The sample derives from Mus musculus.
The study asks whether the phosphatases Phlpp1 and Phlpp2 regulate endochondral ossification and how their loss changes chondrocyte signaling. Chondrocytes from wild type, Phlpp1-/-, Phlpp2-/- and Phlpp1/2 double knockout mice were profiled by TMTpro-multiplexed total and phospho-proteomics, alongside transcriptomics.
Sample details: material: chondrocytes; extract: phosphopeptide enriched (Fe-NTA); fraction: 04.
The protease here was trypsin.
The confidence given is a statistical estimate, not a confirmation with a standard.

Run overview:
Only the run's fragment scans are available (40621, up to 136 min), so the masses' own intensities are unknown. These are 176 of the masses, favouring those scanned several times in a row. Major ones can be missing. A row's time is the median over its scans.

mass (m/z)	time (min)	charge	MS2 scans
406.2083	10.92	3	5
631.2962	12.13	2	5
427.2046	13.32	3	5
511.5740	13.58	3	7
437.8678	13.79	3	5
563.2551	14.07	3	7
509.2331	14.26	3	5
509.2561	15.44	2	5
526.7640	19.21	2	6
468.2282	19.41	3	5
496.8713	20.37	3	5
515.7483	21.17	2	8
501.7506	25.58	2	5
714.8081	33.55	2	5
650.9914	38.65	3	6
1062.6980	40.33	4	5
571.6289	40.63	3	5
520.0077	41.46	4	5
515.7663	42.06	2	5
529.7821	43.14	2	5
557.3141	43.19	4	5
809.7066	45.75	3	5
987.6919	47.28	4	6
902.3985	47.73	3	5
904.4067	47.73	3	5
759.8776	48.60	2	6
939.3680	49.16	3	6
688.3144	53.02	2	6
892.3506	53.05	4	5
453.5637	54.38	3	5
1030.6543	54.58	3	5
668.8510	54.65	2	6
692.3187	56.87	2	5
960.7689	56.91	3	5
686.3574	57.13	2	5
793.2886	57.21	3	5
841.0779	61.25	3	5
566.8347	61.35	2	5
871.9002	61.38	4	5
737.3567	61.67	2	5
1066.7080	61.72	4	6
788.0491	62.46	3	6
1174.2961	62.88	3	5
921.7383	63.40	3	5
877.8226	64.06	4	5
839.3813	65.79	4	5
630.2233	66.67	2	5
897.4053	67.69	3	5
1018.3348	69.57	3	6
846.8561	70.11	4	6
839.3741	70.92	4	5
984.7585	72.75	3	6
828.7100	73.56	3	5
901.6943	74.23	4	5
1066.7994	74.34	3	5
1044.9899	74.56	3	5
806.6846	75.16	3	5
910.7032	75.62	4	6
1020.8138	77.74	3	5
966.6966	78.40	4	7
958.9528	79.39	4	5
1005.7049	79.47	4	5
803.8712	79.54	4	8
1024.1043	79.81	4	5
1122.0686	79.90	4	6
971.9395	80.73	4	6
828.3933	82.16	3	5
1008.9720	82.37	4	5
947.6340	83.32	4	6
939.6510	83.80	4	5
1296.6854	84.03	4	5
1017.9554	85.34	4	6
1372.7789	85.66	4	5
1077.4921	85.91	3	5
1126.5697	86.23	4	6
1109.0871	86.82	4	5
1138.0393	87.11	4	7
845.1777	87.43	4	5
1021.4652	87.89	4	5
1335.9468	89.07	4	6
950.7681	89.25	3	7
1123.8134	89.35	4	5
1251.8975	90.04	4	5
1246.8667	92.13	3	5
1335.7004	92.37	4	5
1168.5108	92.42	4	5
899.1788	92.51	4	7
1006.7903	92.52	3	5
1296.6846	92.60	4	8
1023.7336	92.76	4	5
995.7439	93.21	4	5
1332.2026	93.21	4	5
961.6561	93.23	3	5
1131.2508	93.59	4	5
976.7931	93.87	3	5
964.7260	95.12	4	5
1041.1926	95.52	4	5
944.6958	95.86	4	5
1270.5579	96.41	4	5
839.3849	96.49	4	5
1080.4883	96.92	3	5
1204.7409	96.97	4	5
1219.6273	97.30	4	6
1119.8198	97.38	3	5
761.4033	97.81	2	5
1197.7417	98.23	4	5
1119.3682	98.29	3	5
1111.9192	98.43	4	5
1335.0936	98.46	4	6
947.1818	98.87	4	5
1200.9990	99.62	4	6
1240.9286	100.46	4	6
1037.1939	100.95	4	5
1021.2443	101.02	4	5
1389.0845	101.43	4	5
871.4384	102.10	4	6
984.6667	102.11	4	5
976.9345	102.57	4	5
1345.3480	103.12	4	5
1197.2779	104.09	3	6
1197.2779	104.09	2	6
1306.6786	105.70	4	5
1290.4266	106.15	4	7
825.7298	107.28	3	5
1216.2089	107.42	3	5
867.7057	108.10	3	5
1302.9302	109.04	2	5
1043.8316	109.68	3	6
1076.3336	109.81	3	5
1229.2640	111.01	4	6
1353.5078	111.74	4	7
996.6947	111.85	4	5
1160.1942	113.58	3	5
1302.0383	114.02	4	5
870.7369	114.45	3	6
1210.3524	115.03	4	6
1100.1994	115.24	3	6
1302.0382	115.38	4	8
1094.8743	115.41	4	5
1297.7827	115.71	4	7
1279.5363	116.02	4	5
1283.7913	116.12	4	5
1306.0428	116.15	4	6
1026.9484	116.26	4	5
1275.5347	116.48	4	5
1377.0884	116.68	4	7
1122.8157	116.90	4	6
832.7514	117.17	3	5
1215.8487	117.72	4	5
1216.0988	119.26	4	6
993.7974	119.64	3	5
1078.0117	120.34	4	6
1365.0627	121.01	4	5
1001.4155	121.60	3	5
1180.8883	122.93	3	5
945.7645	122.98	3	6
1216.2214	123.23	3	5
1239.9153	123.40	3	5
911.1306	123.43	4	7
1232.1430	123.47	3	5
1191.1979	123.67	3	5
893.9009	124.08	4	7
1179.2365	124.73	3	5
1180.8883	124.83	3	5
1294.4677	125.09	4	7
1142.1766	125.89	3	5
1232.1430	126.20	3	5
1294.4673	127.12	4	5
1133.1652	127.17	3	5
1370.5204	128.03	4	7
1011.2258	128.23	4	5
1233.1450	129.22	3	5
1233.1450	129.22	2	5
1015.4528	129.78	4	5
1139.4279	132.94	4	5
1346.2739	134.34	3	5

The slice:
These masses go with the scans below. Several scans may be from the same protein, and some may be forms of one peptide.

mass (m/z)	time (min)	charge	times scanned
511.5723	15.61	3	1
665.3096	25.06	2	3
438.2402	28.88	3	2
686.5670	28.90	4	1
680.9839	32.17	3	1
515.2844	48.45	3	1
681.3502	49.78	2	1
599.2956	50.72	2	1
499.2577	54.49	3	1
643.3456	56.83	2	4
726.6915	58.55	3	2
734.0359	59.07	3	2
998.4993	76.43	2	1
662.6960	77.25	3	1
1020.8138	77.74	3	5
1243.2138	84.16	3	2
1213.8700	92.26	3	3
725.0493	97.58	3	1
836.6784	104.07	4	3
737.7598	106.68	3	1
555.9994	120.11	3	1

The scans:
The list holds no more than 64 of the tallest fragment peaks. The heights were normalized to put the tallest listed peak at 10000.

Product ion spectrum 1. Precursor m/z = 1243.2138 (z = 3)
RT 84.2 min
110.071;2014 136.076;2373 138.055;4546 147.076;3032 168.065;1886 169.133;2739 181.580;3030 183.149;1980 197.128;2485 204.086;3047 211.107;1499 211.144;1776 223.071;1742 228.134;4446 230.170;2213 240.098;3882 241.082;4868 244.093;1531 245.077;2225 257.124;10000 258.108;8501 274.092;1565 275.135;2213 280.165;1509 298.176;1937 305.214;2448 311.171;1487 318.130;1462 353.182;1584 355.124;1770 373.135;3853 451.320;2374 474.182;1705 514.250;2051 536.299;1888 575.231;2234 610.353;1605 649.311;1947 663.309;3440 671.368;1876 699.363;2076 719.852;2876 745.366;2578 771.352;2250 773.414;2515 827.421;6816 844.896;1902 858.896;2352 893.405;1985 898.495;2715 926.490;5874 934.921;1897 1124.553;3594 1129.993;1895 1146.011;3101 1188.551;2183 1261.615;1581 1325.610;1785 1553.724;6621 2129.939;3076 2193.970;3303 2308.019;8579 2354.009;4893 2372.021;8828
Ranked matches:
1) (+304.21)-GSSYQVM(+15.99)DHLDYS(+79.97)TNEENPVTTDEQIVQQ, probability 90%
2) (+304.21)-GSSYQVM(+15.99)DHLDYST(+79.97)NEENPVTTDEQIVQQ, probability 5%
Same sequence; the site is what is uncertain.
Peak identities for the first candidate:
  147.076 y1 +Q
  275.135 y2 +Q
  536.299 b3 +(+304.21)-GSS
  699.363 b4 +Y
  827.421 b5 +Q
  926.490 b6 +V
  1188.551 b8 +M(+15.99)D
  1325.610 b9 +H
  663.309 b9^2
  719.852 b10^2 +L
  1553.724 b11 +D
  858.896 b12^2 +Y
  257.124 y2-H2O
  258.108 y2-NH3
  1124.553 b8-CH4SO
  1261.615 b9-CH4SO
  893.405 b13-H3PO4^2
  2129.939 b16-H3PO4
  1129.993 b17-H3PO4^2
  671.368 a4
  898.495 a6
  280.165 PVT-H2O internal
  298.176 PVT internal
  311.171 NPV internal
  318.130 TTD internal
  355.124 NEE-H2O internal
  373.135 NEE internal
  474.182 TNEE internal
  514.250 PVTTD internal
  110.071 immonium H
  136.076 immonium Y
  305.214 intact tag

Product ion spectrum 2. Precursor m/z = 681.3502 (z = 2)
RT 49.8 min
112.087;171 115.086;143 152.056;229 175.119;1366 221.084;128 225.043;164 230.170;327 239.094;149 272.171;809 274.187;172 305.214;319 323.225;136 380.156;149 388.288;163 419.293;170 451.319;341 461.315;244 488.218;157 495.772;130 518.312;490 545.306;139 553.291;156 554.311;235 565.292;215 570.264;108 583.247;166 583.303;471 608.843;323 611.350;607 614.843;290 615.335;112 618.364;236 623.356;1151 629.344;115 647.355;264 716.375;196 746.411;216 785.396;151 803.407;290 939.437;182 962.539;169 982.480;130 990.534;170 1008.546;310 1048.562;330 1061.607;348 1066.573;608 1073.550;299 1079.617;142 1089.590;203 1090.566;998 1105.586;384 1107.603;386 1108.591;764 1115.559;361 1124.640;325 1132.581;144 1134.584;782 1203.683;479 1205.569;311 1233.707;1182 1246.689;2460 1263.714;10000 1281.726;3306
Ranked matches:
1) (+304.21)-RSS(+79.97)EMLVR, probability 70%
2) (+304.21)-RS(+79.97)SEMLVR, probability 15%
Same sequence; the site is what is uncertain.
Peak identities for the first candidate:
  175.119 y1 +R
  274.187 y2 +V
  518.312 y4 +ML
  647.355 y5 +E
  461.315 b1 +(+304.21)-R
  488.218 b5^2
  629.344 y5-H2O
  716.375 y6-H3PO4
  803.407 y7-H3PO4
  746.411 b4-H3PO4
  990.534 b6-H3PO4
  495.772 b6-H3PO4^2
  545.306 b7-H3PO4^2
  112.087 immonium R-NH3
  305.214 intact tag

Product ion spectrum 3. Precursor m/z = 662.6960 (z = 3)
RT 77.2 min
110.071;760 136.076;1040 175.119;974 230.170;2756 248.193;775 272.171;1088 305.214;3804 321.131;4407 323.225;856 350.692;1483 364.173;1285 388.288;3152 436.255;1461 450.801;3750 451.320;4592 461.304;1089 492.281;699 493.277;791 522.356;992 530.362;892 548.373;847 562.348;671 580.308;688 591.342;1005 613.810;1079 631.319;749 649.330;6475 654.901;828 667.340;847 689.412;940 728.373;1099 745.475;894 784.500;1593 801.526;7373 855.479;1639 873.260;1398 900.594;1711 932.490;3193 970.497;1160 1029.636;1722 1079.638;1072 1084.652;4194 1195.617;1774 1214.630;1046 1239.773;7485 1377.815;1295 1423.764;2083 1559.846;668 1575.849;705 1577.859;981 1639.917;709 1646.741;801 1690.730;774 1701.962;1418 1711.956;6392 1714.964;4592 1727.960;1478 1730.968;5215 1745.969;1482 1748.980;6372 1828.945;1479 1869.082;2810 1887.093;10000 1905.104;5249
Ranked matches:
1) (+304.21)-MGSS(+79.97)PLEVPK(+304.21)PR, probability 99%
Peak identities:
  175.119 y1 +R
  272.171 y2 +P
  801.526 y4 +PK(+304.21)
  900.594 y5 +V
  450.801 y5^2
  1029.636 y6 +E
  1239.773 y8 +PL
  436.255 b1 +(+304.21)-M
  493.277 b2 +G
  580.308 b3 +S
  784.500 y4-NH3
  654.901 y9-H3PO4^2
  649.330 b4-H3PO4
  305.214 intact tag

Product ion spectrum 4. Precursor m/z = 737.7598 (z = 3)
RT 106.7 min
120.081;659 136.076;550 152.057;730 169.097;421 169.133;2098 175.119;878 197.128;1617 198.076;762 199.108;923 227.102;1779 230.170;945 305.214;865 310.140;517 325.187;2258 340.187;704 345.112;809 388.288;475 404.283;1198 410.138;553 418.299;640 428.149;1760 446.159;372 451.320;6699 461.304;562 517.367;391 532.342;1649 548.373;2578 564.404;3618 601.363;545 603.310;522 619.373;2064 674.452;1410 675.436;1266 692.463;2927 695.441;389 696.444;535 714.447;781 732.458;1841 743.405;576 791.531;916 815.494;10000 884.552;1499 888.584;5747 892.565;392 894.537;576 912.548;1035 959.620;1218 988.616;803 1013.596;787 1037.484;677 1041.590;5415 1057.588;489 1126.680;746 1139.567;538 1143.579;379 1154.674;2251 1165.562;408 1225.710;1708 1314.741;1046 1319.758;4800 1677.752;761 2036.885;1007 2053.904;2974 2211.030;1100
Ranked matches:
1) (+304.21)-VGASLT(+79.97)PELAPVQIK(+304.21), probability 99%
Peak identities:
  451.320 y1 +K(+304.21)
  564.404 y2 +I
  692.463 y3 +Q
  791.531 y4 +V
  888.584 y5 +P
  959.620 y6 +A
  404.283 b1 +(+304.21)-V
  461.304 b2 +G
  532.342 b3 +A
  619.373 b4 +S
  732.458 b5 +L
  1139.567 b8 +T(+79.97)PE
  674.452 y3-H2O
  675.436 y3-NH3
  601.363 b4-H2O
  714.447 b5-H2O
  815.494 b6-H3PO4
  912.548 b7-H3PO4
  1041.590 b8-H3PO4
  1154.674 b9-H3PO4
  1225.710 b10-H3PO4
  169.097 AP internal
  169.133 PV-CO internal
  197.128 PV internal
  199.108 PE-CO internal
  227.102 PE internal
  325.187 PVQ internal
  340.187 PEL internal
  305.214 intact tag

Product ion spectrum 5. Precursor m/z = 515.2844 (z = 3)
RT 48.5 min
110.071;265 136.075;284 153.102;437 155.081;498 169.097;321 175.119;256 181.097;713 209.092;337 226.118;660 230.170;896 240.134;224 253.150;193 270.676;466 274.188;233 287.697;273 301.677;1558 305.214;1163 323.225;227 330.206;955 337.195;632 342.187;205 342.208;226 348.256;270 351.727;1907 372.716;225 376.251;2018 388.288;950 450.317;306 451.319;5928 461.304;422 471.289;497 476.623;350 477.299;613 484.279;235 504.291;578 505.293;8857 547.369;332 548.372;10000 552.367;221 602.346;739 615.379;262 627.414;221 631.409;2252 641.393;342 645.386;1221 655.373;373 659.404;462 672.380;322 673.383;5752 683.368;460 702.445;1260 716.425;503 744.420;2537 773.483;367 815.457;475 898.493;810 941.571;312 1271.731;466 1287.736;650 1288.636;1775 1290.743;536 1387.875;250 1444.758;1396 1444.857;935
Ranked matches:
1) (+304.21)-AEPAAAT(+79.97)PK(+304.21), probability 99%
Peak identities:
  451.319 y1 +K(+304.21)
  548.372 y2 +P
  376.251 b1 +(+304.21)-A
  505.293 b2 +E
  602.346 b3 +P
  673.383 b4 +A
  744.420 b5 +A
  815.457 b6 +A
  631.409 y3-H3PO4
  702.445 y4-H3PO4
  351.727 y4-H3PO4^2
  773.483 y5-H3PO4
  941.571 y7-H3PO4
  471.289 y7-H3PO4^2
  655.373 b4-H2O
  898.493 b7-H3PO4
  348.256 a1
  477.299 a2
  645.386 a4
  716.425 a5
  169.097 PA internal
  240.134 PAA internal
  305.214 intact tag

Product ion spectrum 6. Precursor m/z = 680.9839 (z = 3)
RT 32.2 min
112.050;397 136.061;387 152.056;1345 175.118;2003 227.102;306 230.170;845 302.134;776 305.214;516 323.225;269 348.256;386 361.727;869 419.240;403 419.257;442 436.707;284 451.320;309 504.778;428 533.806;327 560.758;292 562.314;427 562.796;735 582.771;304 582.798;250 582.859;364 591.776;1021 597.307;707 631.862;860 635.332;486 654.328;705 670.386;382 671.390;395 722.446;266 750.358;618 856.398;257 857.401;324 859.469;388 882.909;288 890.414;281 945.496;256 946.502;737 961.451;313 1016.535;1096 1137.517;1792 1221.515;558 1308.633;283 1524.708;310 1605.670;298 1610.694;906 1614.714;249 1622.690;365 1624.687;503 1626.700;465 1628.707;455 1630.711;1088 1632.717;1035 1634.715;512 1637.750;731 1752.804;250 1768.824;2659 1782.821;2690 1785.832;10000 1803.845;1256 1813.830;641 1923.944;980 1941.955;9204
Ranked matches:
1) (+304.21)-NSEDS(+79.97)SAEDK(+304.21)DR, probability 90%
2) (+304.21)-NSEDSS(+79.97)AEDK(+304.21)DR, probability 5%
Same sequence; the site is what is uncertain.
Peak identities for the first candidate:
  175.118 y1 +R
  722.446 y3 +K(+304.21)D
  361.727 y3^2
  419.240 y4^2 +D
  562.796 y7^2 +SAE
  1622.690 y11
  419.257 b1 +(+304.21)-N
  635.332 b3 +SE
  750.358 b4 +D
  597.307 y8-H3PO4^2
  1308.633 y9-H3PO4
  1524.708 y11-H3PO4
  1605.670 y11-NH3
  1221.515 b9-H3PO4
  305.214 intact tag

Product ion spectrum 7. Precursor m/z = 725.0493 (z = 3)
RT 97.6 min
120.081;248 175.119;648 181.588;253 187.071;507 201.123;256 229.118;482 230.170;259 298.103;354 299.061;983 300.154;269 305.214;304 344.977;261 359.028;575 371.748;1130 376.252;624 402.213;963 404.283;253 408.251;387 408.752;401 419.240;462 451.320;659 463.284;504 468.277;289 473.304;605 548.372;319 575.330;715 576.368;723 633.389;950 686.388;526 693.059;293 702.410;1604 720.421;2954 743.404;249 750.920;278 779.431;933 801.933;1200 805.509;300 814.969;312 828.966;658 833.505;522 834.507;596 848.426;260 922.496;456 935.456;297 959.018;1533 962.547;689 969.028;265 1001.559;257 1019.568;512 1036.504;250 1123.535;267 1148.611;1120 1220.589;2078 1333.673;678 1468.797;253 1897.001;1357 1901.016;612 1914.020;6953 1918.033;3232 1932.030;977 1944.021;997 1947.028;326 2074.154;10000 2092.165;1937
Ranked matches:
1) (+304.21)-VS(+79.97)IRLPSTSGSEGVPFR, probability 99%
Peak identities:
  175.119 y1 +R
  419.240 y3 +PF
  575.330 y5 +GV
  848.426 y8 +GSE
  935.456 y9 +S
  1036.504 y10 +T
  1123.535 y11 +S
  1220.589 y12 +P
  1333.673 y13 +L
  801.933 y15^2 +IR
  404.283 b1 +(+304.21)-V
  402.213 y3-NH3
  473.304 b2-H3PO4
  371.748 b4-H3PO4^2
  468.277 b5-H2O^2
  750.920 b12-H3PO4^2
  779.431 b13-H3PO4^2
  828.966 b14-H3PO4^2
  120.081 immonium F
  305.214 intact tag

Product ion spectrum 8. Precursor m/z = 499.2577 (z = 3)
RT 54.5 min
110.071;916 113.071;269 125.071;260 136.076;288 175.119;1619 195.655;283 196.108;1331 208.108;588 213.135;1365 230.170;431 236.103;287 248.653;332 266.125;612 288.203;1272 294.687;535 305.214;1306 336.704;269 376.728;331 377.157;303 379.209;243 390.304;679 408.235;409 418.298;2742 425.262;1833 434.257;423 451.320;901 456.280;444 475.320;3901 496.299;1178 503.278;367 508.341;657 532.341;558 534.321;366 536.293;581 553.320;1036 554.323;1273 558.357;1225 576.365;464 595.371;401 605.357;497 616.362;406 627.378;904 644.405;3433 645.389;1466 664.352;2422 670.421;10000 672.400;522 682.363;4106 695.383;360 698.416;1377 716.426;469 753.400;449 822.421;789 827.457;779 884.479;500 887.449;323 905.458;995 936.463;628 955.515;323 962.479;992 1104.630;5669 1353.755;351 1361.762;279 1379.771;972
Ranked matches:
1) (+304.21)-LGTS(+79.97)AEGAHLR, probability 98%
Peak identities:
  175.119 y1 +R
  288.203 y2 +L
  425.262 y3 +H
  213.135 y3^2
  496.299 y4 +A
  248.653 y4^2
  553.320 y5 +G
  682.363 y6 +E
  753.400 y7 +A
  418.298 b1 +(+304.21)-L
  475.320 b2 +G
  576.365 b3 +T
  408.235 y3-NH3
  536.293 y5-NH3
  664.352 y6-H2O
  822.421 y8-H3PO4
  558.357 b3-H2O
  645.389 b4-H3PO4
  716.426 b5-H3PO4
  390.304 a1
  266.125 GAH internal
  379.209 GAHL internal
  110.071 immonium H
  305.214 intact tag

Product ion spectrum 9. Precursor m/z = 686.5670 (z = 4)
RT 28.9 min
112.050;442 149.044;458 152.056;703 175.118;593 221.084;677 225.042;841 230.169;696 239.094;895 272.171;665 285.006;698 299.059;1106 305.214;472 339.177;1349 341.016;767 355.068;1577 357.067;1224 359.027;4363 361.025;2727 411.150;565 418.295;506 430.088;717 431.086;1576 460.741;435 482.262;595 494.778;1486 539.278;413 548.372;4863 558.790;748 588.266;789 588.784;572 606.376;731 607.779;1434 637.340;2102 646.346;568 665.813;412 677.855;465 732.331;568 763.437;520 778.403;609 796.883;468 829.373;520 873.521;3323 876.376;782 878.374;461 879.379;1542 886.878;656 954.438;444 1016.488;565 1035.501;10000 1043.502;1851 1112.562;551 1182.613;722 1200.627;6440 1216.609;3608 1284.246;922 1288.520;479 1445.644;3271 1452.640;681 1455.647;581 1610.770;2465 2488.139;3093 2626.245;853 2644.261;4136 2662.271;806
Ranked matches:
1) (+304.21)-RSNEEDPES(+79.97)DPDDHEK(+304.21)R, probability 90%
Peak identities:
  175.118 y1 +R
  873.521 y4 +HEK(+304.21)
  494.778 y5^2 +D
  1200.627 y7 +PD
  460.741 b5^2
  1035.501 b6 +D
  1182.613 y7-H2O
  1610.770 y11-H3PO4
  665.813 b9-H3PO4^2
  1445.644 b10-H3PO4
  829.373 b12-H3PO4^2
  886.878 b13-H3PO4^2
  305.214 intact tag

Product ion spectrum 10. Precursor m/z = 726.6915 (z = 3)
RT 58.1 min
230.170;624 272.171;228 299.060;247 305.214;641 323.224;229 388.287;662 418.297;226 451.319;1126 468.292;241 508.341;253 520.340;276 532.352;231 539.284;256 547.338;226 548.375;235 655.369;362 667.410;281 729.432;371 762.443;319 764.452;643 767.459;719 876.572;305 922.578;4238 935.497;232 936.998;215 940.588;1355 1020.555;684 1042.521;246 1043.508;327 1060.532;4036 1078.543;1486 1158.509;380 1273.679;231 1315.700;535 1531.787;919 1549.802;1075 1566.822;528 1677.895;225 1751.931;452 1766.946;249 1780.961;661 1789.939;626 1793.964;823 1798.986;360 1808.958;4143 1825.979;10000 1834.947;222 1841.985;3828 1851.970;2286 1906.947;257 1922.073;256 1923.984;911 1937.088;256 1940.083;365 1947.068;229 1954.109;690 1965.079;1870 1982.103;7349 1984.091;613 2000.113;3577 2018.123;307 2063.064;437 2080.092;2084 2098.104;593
Ranked matches:
1) (+304.21)-ARQSS(+79.97)EDVRFS(+79.97)K(+304.21), probability 55%
2) (+304.21)-ARQS(+79.97)SEDVRFS(+79.97)K(+304.21), probability 35%
Same sequence; the site is what is uncertain.
Peak identities for the first candidate:
  451.319 y1 +K(+304.21)
  1020.555 y5
  532.352 b2 +(+304.21)-AR
  1158.509 b7
  520.340 y2-H3PO4
  667.410 y3-H3PO4
  922.578 y5-H3PO4
  729.432 b4-H2O
  1060.532 b7-H3PO4
  1315.700 b9-H3PO4
  305.214 intact tag

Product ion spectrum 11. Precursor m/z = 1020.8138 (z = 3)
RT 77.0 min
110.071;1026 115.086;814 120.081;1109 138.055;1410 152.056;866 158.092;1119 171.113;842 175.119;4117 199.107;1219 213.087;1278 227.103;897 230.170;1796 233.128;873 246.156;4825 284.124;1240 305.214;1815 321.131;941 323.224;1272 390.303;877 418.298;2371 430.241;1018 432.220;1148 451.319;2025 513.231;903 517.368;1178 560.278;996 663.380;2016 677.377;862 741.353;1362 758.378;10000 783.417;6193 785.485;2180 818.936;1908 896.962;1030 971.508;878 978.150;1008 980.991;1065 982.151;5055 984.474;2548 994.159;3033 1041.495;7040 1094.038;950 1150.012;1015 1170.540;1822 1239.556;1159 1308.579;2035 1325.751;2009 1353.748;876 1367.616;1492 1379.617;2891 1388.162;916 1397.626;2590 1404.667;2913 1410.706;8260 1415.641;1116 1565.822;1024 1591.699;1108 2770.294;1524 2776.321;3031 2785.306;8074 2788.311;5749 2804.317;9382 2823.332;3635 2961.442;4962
Ranked matches:
1) (+304.21)-IVERPYSGFPDASS(+79.97)EGPEPTQGEAR, probability 90%
2) (+304.21)-IVERPYSGFPDAS(+79.97)SEGPEPTQGEAR, probability 5%
Same sequence; the site is what is uncertain.
Peak identities for the first candidate:
  175.119 y1 +R
  246.156 y2 +A
  432.220 y4 +GE
  560.278 y5 +Q
  758.378 y7 +PT
  984.474 y9 +PE
  1041.495 y10 +G
  1170.540 y11 +E
  418.298 b1 +(+304.21)-I
  517.368 b2 +V
  1353.748 b9
  677.377 b9^2
  1565.822 b11 +PD
  783.417 b11^2
  818.936 b12^2 +A
  158.092 y1-NH3
  741.353 y7-NH3
  1239.556 y12-H3PO4
  1397.626 y14-H3PO4
  785.485 b4-NH3
  896.962 b14-H3PO4^2
  390.303 a1
  1325.751 a9
  171.113 PT-CO internal
  199.107 PT internal
  213.087 PD internal
  227.103 PE internal
  284.124 PDA internal
  513.231 PTQGE internal
  120.081 immonium F
  305.214 intact tag

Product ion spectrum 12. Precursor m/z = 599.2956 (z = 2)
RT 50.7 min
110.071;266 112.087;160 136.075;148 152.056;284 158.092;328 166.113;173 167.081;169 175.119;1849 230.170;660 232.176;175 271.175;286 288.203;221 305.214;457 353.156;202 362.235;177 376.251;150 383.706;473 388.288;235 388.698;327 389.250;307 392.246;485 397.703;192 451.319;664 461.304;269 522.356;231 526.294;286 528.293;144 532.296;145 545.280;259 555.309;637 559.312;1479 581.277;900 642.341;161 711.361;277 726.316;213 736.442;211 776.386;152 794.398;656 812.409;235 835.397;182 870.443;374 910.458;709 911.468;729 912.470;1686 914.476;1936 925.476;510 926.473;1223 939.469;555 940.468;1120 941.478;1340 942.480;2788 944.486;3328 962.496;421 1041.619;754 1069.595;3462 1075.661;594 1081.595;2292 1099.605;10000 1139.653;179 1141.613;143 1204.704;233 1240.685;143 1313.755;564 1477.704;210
Ranked matches:
1) (+304.21)-SYSS(+79.97)TLR, probability 85%
2) other, probability 15%
Peak identities:
  175.119 y1 +R
  288.203 y2 +L
  389.250 y3 +T
  392.246 b1 +(+304.21)-S
  555.309 b2 +Y
  642.341 b3 +S
  158.092 y1-NH3
  271.175 y2-NH3
  711.361 b4-H3PO4
  812.409 b5-H3PO4
  112.087 immonium R-NH3
  136.075 immonium Y
  305.214 intact tag

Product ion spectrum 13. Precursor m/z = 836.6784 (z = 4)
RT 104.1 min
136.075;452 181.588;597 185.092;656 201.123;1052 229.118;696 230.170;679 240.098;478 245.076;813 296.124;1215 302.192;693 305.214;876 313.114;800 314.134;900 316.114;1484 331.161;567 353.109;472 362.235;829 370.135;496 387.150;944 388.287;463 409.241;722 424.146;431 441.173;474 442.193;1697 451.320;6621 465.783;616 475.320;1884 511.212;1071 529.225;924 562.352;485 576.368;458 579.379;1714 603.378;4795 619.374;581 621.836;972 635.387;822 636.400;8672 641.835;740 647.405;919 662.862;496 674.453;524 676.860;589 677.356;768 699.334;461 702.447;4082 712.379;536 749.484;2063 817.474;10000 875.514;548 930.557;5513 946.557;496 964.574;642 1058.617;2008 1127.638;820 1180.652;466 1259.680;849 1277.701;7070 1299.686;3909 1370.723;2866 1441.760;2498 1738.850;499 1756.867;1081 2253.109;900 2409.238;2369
Ranked matches:
1) (+304.21)-GLQVDLQS(+79.97)DGAAAEDIVPSEQSLGQK(+304.21), probability 99%
Peak identities:
  451.320 y1 +K(+304.21)
  579.379 y2 +Q
  636.400 y3 +G
  749.484 y4 +L
  964.574 y6 +QS
  1180.652 y8 +SE
  1277.701 y9 +P
  362.235 b1 +(+304.21)-G
  475.320 b2 +L
  603.378 b3 +Q
  702.447 b4 +V
  817.474 b5 +D
  930.557 b6 +L
  1058.617 b7 +Q
  562.352 y2-NH3
  619.374 y3-NH3
  946.557 y6-H2O
  1259.680 y9-H2O
  1127.638 b8-H3PO4
  1299.686 b10-H3PO4
  1370.723 b11-H3PO4
  1441.760 b12-H3PO4
  1756.867 b15-H3PO4
  674.453 a4
  185.092 PS internal
  201.123 SL internal
  229.118 DL internal
  245.076 ED internal
  296.124 PSE-H2O internal
  314.134 PSE internal
  316.114 AED internal
  387.150 AAED internal
  442.193 PSEQ internal
  529.225 PSEQS internal
  305.214 intact tag

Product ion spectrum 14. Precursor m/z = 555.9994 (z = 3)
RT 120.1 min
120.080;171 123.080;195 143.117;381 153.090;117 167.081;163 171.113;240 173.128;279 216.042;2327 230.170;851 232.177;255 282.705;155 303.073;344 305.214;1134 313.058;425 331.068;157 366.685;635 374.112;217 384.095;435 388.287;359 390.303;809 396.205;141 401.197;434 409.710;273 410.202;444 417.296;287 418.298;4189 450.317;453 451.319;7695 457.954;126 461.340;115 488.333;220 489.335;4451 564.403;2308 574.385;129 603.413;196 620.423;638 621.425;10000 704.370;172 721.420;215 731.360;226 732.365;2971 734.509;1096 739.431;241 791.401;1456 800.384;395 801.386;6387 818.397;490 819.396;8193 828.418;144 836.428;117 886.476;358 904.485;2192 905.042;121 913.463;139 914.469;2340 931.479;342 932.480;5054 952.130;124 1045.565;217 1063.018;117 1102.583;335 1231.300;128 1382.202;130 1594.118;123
Ranked matches:
1) (+304.21)-IAY(+79.97)SLLGLK(+304.21), probability 99%
Peak identities:
  451.319 y1 +K(+304.21)
  564.403 y2 +L
  282.705 y2^2
  621.425 y3 +G
  734.509 y4 +L
  418.298 b1 +(+304.21)-I
  489.335 b2 +A
  732.365 b3 +Y(+79.97)
  819.396 b4 +S
  932.480 b5 +L
  1045.565 b6 +L
  1102.583 b7 +G
  603.413 y3-H2O
  801.386 b4-H2O
  914.469 b5-H2O
  390.303 a1
  461.340 a2
  704.370 a3
  791.401 a4
  904.485 a5
  143.117 LG-CO internal
  171.113 LG internal
  303.073 Y(+79.97)S-CO internal
  313.058 Y(+79.97)S-H2O internal
  331.068 Y(+79.97)S internal
  216.042 immonium Y(ph)
  305.214 intact tag

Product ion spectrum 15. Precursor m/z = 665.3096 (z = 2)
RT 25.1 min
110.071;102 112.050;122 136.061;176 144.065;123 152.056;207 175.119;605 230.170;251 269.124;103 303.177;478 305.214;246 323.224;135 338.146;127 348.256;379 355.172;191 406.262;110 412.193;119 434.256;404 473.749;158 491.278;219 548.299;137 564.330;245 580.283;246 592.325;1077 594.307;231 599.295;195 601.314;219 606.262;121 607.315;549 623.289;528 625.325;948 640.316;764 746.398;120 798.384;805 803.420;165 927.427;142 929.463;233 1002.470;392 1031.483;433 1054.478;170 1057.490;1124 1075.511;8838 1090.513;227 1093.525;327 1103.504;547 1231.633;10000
Ranked matches:
1) (+304.21)-EGTPGGGS(+79.97)QR, probability 99%
Peak identities:
  175.119 y1 +R
  303.177 y2 +Q
  434.256 b1 +(+304.21)-E
  491.278 b2 +G
  592.325 b3 +T
  746.398 b5 +PG
  803.420 b6 +G
  640.316 y7-H3PO4
  798.384 y9-H3PO4
  929.463 b8-H3PO4
  406.262 a1
  564.330 a3
  305.214 intact tag

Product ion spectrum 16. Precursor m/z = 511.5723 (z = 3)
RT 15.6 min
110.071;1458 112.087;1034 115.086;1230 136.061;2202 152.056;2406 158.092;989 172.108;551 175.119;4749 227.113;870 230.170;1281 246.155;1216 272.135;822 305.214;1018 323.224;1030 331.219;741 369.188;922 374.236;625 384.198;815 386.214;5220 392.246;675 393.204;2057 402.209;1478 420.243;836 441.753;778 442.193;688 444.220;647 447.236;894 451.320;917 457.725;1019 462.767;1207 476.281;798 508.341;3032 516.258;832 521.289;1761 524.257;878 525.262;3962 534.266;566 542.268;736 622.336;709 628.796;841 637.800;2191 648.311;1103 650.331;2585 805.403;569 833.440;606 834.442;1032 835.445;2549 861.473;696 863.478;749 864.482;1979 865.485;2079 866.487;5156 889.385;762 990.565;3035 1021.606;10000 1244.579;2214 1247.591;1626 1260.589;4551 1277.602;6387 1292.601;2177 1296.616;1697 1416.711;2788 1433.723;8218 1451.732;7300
Ranked matches:
1) (+304.21)-SEESRSS(+79.97)PNR, probability 90%
2) (+304.21)-SEESRS(+79.97)SPNR, probability 5%
Same sequence; the site is what is uncertain.
Peak identities for the first candidate:
  175.119 y1 +R
  386.214 y3 +PN
  442.193 y7^2
  392.246 b1 +(+304.21)-S
  521.289 b2 +E
  650.331 b3 +E
  447.236 b5^2 +SR
  158.092 y1-NH3
  272.135 y2-NH3
  369.188 y3-NH3
  542.268 y5-H3PO4
  393.204 y7-H3PO4^2
  457.725 y8-H3PO4^2
  525.262 b7-H3PO4^2
  622.336 a3
  112.087 immonium R-NH3
  305.214 intact tag

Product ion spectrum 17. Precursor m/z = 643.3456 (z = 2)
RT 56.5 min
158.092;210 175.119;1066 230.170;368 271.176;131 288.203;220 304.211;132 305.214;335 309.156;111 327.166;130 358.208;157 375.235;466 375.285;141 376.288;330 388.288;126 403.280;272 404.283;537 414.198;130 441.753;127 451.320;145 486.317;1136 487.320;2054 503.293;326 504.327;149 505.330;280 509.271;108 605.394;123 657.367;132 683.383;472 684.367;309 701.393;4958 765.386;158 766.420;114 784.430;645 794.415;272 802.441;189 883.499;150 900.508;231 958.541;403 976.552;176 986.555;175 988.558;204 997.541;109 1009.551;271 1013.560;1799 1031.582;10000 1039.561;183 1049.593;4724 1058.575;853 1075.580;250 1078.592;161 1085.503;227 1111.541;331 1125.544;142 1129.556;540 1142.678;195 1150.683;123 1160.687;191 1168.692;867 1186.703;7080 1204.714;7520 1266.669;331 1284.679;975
Ranked matches:
1) (+304.21)-VT(+79.97)PTQSLR, probability 99%
Peak identities:
  175.119 y1 +R
  288.203 y2 +L
  375.235 y3 +S
  503.293 y4 +Q
  701.393 y6 +PT
  404.283 b1 +(+304.21)-V
  158.092 y1-NH3
  271.176 y2-NH3
  358.208 y3-NH3
  683.383 y6-H2O
  684.367 y6-NH3
  784.430 y7-H3PO4
  487.320 b2-H3PO4
  765.386 b4-H2O
  900.508 b6-H3PO4
  376.288 a1
  309.156 PTQ-H2O internal
  327.166 PTQ internal
  414.198 PTQS internal
  305.214 intact tag

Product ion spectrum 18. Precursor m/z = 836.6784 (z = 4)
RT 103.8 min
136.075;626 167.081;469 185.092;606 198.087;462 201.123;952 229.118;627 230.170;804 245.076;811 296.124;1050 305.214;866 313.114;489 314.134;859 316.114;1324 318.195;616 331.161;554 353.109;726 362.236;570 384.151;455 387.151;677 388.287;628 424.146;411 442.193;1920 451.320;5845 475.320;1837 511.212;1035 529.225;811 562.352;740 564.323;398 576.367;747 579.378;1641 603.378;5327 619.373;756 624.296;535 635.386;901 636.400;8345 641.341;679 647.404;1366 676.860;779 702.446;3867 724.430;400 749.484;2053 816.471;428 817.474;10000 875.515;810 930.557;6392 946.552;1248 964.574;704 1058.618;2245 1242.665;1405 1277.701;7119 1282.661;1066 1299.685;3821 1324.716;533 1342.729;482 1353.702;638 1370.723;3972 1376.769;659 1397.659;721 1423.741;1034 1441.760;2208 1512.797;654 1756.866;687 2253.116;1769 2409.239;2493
The same precursor as scan 13 and at about the same time. Shared peaks include that scan's b6, b7, y1, y2, y3, y4, y6 and y9.
Ranked matches:
1) (+304.21)-GLQVDLQS(+79.97)DGAAAEDIVPSEQSLGQK(+304.21), probability 99%
Peak identities:
  451.320 y1 +K(+304.21)
  579.378 y2 +Q
  636.400 y3 +G
  749.484 y4 +L
  964.574 y6 +QS
  1277.701 y9 +PSE
  1376.769 y10 +V
  362.236 b1 +(+304.21)-G
  475.320 b2 +L
  603.378 b3 +Q
  702.446 b4 +V
  817.474 b5 +D
  930.557 b6 +L
  1058.618 b7 +Q
  1397.659 b10 +S(+79.97)DG
  562.352 y2-NH3
  619.373 y3-NH3
  1242.665 b9-H3PO4
  1299.685 b10-H3PO4
  1370.723 b11-H3PO4
  1441.760 b12-H3PO4
  1512.797 b13-H3PO4
  1756.866 b15-H3PO4
  167.081 PS-H2O internal
  185.092 PS internal
  201.123 SL internal
  229.118 DL internal
  245.076 ED internal
  296.124 PSE-H2O internal
  314.134 PSE internal
  316.114 AED internal
  387.151 AAED internal
  442.193 PSEQ internal
  529.225 PSEQS internal
  305.214 intact tag

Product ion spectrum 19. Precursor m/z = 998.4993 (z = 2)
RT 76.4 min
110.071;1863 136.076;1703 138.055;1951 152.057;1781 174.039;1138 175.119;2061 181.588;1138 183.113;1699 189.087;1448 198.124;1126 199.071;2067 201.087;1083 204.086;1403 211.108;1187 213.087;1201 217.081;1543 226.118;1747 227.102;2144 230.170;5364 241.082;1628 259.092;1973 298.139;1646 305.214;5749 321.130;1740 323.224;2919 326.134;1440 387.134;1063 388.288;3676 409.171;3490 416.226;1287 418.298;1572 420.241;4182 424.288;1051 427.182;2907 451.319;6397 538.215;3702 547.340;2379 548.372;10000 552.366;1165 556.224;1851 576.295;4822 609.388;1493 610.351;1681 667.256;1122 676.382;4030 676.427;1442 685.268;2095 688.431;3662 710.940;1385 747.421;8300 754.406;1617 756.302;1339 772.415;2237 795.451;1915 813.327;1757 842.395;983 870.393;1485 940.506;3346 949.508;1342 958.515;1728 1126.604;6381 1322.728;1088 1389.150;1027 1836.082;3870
Ranked matches:
1) (+304.21)-DSS(+79.97)PVPSFGEGTK(+304.21), probability 95%
Peak identities:
  451.319 y1 +K(+304.21)
  552.366 y2 +T
  609.388 y3 +G
  795.451 y5 +GE
  1126.604 y8 +PSF
  1322.728 y10 +PV
  420.241 b1 +(+304.21)-D
  870.393 b5
  576.295 b3-H3PO4
  772.415 b5-H3PO4
  842.395 a5
  949.508 precursor-H3PO4^2
  305.214 intact tag

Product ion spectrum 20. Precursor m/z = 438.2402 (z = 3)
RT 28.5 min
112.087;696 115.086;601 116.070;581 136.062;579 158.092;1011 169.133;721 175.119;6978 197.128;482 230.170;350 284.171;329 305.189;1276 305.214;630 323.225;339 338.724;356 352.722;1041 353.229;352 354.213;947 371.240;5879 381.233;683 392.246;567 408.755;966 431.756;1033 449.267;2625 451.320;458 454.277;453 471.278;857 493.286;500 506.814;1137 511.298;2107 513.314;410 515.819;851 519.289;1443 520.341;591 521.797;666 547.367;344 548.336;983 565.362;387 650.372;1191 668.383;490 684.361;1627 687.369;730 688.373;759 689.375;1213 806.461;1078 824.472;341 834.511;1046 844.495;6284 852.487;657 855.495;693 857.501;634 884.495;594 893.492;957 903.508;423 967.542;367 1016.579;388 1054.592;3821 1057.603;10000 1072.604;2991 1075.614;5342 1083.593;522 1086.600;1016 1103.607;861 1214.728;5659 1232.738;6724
Ranked matches:
1) (+304.21)-SGVRGT(+79.97)PVR, probability 99%
Peak identities:
  175.119 y1 +R
  371.240 y3 +PV
  392.246 b1 +(+304.21)-S
  449.267 b2 +G
  548.336 b3 +V
  352.722 b4^2 +R
  381.233 b5^2 +G
  158.092 y1-NH3
  353.229 y3-H2O
  354.213 y3-NH3
  454.277 y4-H3PO4
  511.298 y5-H3PO4
  844.495 b6-H3PO4
  471.278 b7-H3PO4^2
  520.341 a3
  112.087 immonium R-NH3
  305.214 intact tag

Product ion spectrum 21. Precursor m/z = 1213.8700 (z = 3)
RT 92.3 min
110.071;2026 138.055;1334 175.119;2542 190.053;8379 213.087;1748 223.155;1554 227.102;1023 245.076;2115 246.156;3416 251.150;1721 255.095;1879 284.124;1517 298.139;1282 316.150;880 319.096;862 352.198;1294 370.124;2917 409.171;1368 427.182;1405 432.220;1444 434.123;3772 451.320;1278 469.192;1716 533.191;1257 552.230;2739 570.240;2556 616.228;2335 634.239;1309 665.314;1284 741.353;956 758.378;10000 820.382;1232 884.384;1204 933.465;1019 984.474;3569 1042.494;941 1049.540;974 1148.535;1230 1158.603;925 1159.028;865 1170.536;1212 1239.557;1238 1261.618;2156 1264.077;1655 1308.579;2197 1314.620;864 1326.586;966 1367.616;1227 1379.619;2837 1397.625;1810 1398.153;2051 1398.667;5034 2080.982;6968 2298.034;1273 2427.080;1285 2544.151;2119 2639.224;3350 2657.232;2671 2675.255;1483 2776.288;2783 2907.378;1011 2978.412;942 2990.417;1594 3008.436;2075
Against scan 11, this peptide measures about 579.17 Da heavier. Shared peaks include scan 11's y1, y2, y4, y7, y9 and y11.
Ranked matches:
1) (+42.01)-M(+15.99)EDVTLHIVERPYSGFPDASS(+79.97)EGPEPTQGEAR, probability 90%
2) (+42.01)-M(+15.99)EDVTLHIVERPYSGFPDAS(+79.97)SEGPEPTQGEAR, probability 5%
Same sequence; the site is what is uncertain.
Peak identities for the first candidate:
  175.119 y1 +R
  246.156 y2 +A
  432.220 y4 +GE
  758.378 y7 +PTQ
  984.474 y9 +PE
  1170.536 y11 +EG
  190.053 b1 +(+42.01)-M(+15.99)
  319.096 b2 +E
  434.123 b3 +D
  533.191 b4 +V
  634.239 b5 +T
  884.384 b7 +LH
  741.353 y7-NH3
  1239.557 y12-H3PO4
  1326.586 y13-H3PO4
  1397.625 y14-H3PO4
  1159.028 y22-H3PO4^2
  1398.153 y26-H3PO4^2
  255.095 b2-CH4SO
  370.124 b3-CH4SO
  469.192 b4-CH4SO
  570.240 b5-CH4SO
  616.228 b5-H2O
  820.382 b7-CH4SO
  933.465 b8-CH4SO
  284.124 PDA internal
  298.139 DVT-H2O internal
  316.150 DVT internal
  352.198 TLH internal
  110.071 immonium H
  1398.667 y26-H3PO4^2 iso1

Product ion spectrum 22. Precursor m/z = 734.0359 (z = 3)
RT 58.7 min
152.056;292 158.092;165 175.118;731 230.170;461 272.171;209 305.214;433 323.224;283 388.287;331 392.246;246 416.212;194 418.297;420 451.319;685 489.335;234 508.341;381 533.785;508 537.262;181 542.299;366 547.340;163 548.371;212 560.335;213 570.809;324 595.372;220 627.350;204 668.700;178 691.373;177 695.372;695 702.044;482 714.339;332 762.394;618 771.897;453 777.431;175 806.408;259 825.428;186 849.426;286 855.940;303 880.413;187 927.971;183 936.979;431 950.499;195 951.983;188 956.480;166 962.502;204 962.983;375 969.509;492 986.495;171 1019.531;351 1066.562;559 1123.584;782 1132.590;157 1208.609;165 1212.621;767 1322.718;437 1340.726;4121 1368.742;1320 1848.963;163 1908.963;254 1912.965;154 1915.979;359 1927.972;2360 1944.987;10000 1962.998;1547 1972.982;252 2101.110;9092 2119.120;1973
Ranked matches:
1) (+304.21)-SVS(+79.97)SDSLGPPRPVSTSSR, probability 95%
Peak identities:
  175.118 y1 +R
  537.262 y5
  542.299 y10^2
  570.809 y11^2 +G
  627.350 y12^2 +L
  1340.726 y13 +S
  771.897 y15^2 +SD
  392.246 b1 +(+304.21)-S
  158.092 y1-NH3
  969.509 y9-NH3
  1066.562 y10-NH3
  533.785 y10-NH3^2
  1123.584 y11-NH3
  1322.718 y13-H2O
  806.408 y16-H3PO4^2
  855.940 y17-H3PO4^2
  560.335 b3-H3PO4
  762.394 b5-H3PO4
  849.426 b6-H3PO4
  962.502 b7-H3PO4
  1019.531 b8-H3PO4
  305.214 intact tag

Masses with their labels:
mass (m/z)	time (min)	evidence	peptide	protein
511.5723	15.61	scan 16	(+304.21)-SEESRSS(+79.97)PNR (site uncertain)	Mcm4
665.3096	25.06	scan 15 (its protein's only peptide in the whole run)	(+304.21)-EGTPGGGS(+79.97)QR	Znhit6 (rests on one peptide)
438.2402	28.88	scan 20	(+304.21)-SGVRGT(+79.97)PVR	Mcm4
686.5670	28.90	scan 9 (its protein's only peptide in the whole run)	(+304.21)-RSNEEDPES(+79.97)DPDDHEK(+304.21)R	Gcfc2 (rests on one peptide)
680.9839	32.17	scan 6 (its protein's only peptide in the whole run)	(+304.21)-NSEDS(+79.97)SAEDK(+304.21)DR (site uncertain)	Ppp4r1 (rests on one peptide)
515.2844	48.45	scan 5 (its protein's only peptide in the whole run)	(+304.21)-AEPAAAT(+79.97)PK(+304.21)	Saysd1 (rests on one peptide)
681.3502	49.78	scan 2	(+304.21)-RSS(+79.97)EMLVR (site uncertain)	Klc2
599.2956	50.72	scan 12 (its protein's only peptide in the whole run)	(+304.21)-SYSS(+79.97)TLR	Mtmr10 (rests on one peptide)
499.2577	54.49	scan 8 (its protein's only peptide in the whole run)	(+304.21)-LGTS(+79.97)AEGAHLR	Rab3gap1 (rests on one peptide)
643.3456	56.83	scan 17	(+304.21)-VT(+79.97)PTQSLR	Mcm4
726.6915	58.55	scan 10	(+304.21)-ARQSS(+79.97)EDVRFS(+79.97)K(+304.21) (site uncertain)	Epha2
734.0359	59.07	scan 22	(+304.21)-SVS(+79.97)SDSLGPPRPVSTSSR	Camsap3
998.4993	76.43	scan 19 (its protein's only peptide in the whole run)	(+304.21)-DSS(+79.97)PVPSFGEGTK(+304.21)	Fam98c (rests on one peptide)
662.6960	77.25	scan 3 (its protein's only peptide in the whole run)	(+304.21)-MGSS(+79.97)PLEVPK(+304.21)PR	Mtmr14 (rests on one peptide)
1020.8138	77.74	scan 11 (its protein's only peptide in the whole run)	(+304.21)-IVERPYSGFPDASS(+79.97)EGPEPTQGEAR (site uncertain)	Cavin1 (rests on one peptide)
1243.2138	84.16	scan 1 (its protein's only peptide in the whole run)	(+304.21)-GSSYQVM(+15.99)DHLDYS(+79.97)TNEENPVTTDEQIVQQ (site uncertain)	Sppl2a (rests on one peptide)
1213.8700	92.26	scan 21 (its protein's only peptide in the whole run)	(+42.01)-M(+15.99)EDVTLHIVERPYSGFPDASS(+79.97)EGPEPTQGEAR (site uncertain)	Cavin1 (rests on one peptide)
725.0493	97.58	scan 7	(+304.21)-VS(+79.97)IRLPSTSGSEGVPFR	Epha2
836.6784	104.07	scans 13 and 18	(+304.21)-GLQVDLQS(+79.97)DGAAAEDIVPSEQSLGQK(+304.21)	Mcm4
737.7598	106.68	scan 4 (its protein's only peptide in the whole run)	(+304.21)-VGASLT(+79.97)PELAPVQIK(+304.21)	Tfpt (or a close relative) (rests on one peptide)
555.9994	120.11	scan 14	(+304.21)-IAY(+79.97)SLLGLK(+304.21)	Epha2

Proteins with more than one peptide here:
- Scans 7, 10 and 14: 3 peptides of Ephrin type-A receptor 2 (Epha2, Q03145). These scans cover residues 568-579, 892-908 and 959-967 of its 977 residues.
- Scans 11 and 21: 2 peptides of Caveolae-associated protein 1 (Cavin1, O54724). These scans cover residues 1-32 of its 392 residues.
- Scans 13, 16, 17, 18 and 20: 4 peptides of DNA replication licensing factor MCM4 (Mcm4, P49717). These scans cover residues 18-35, 104-112 and 123-148 of its 862 residues.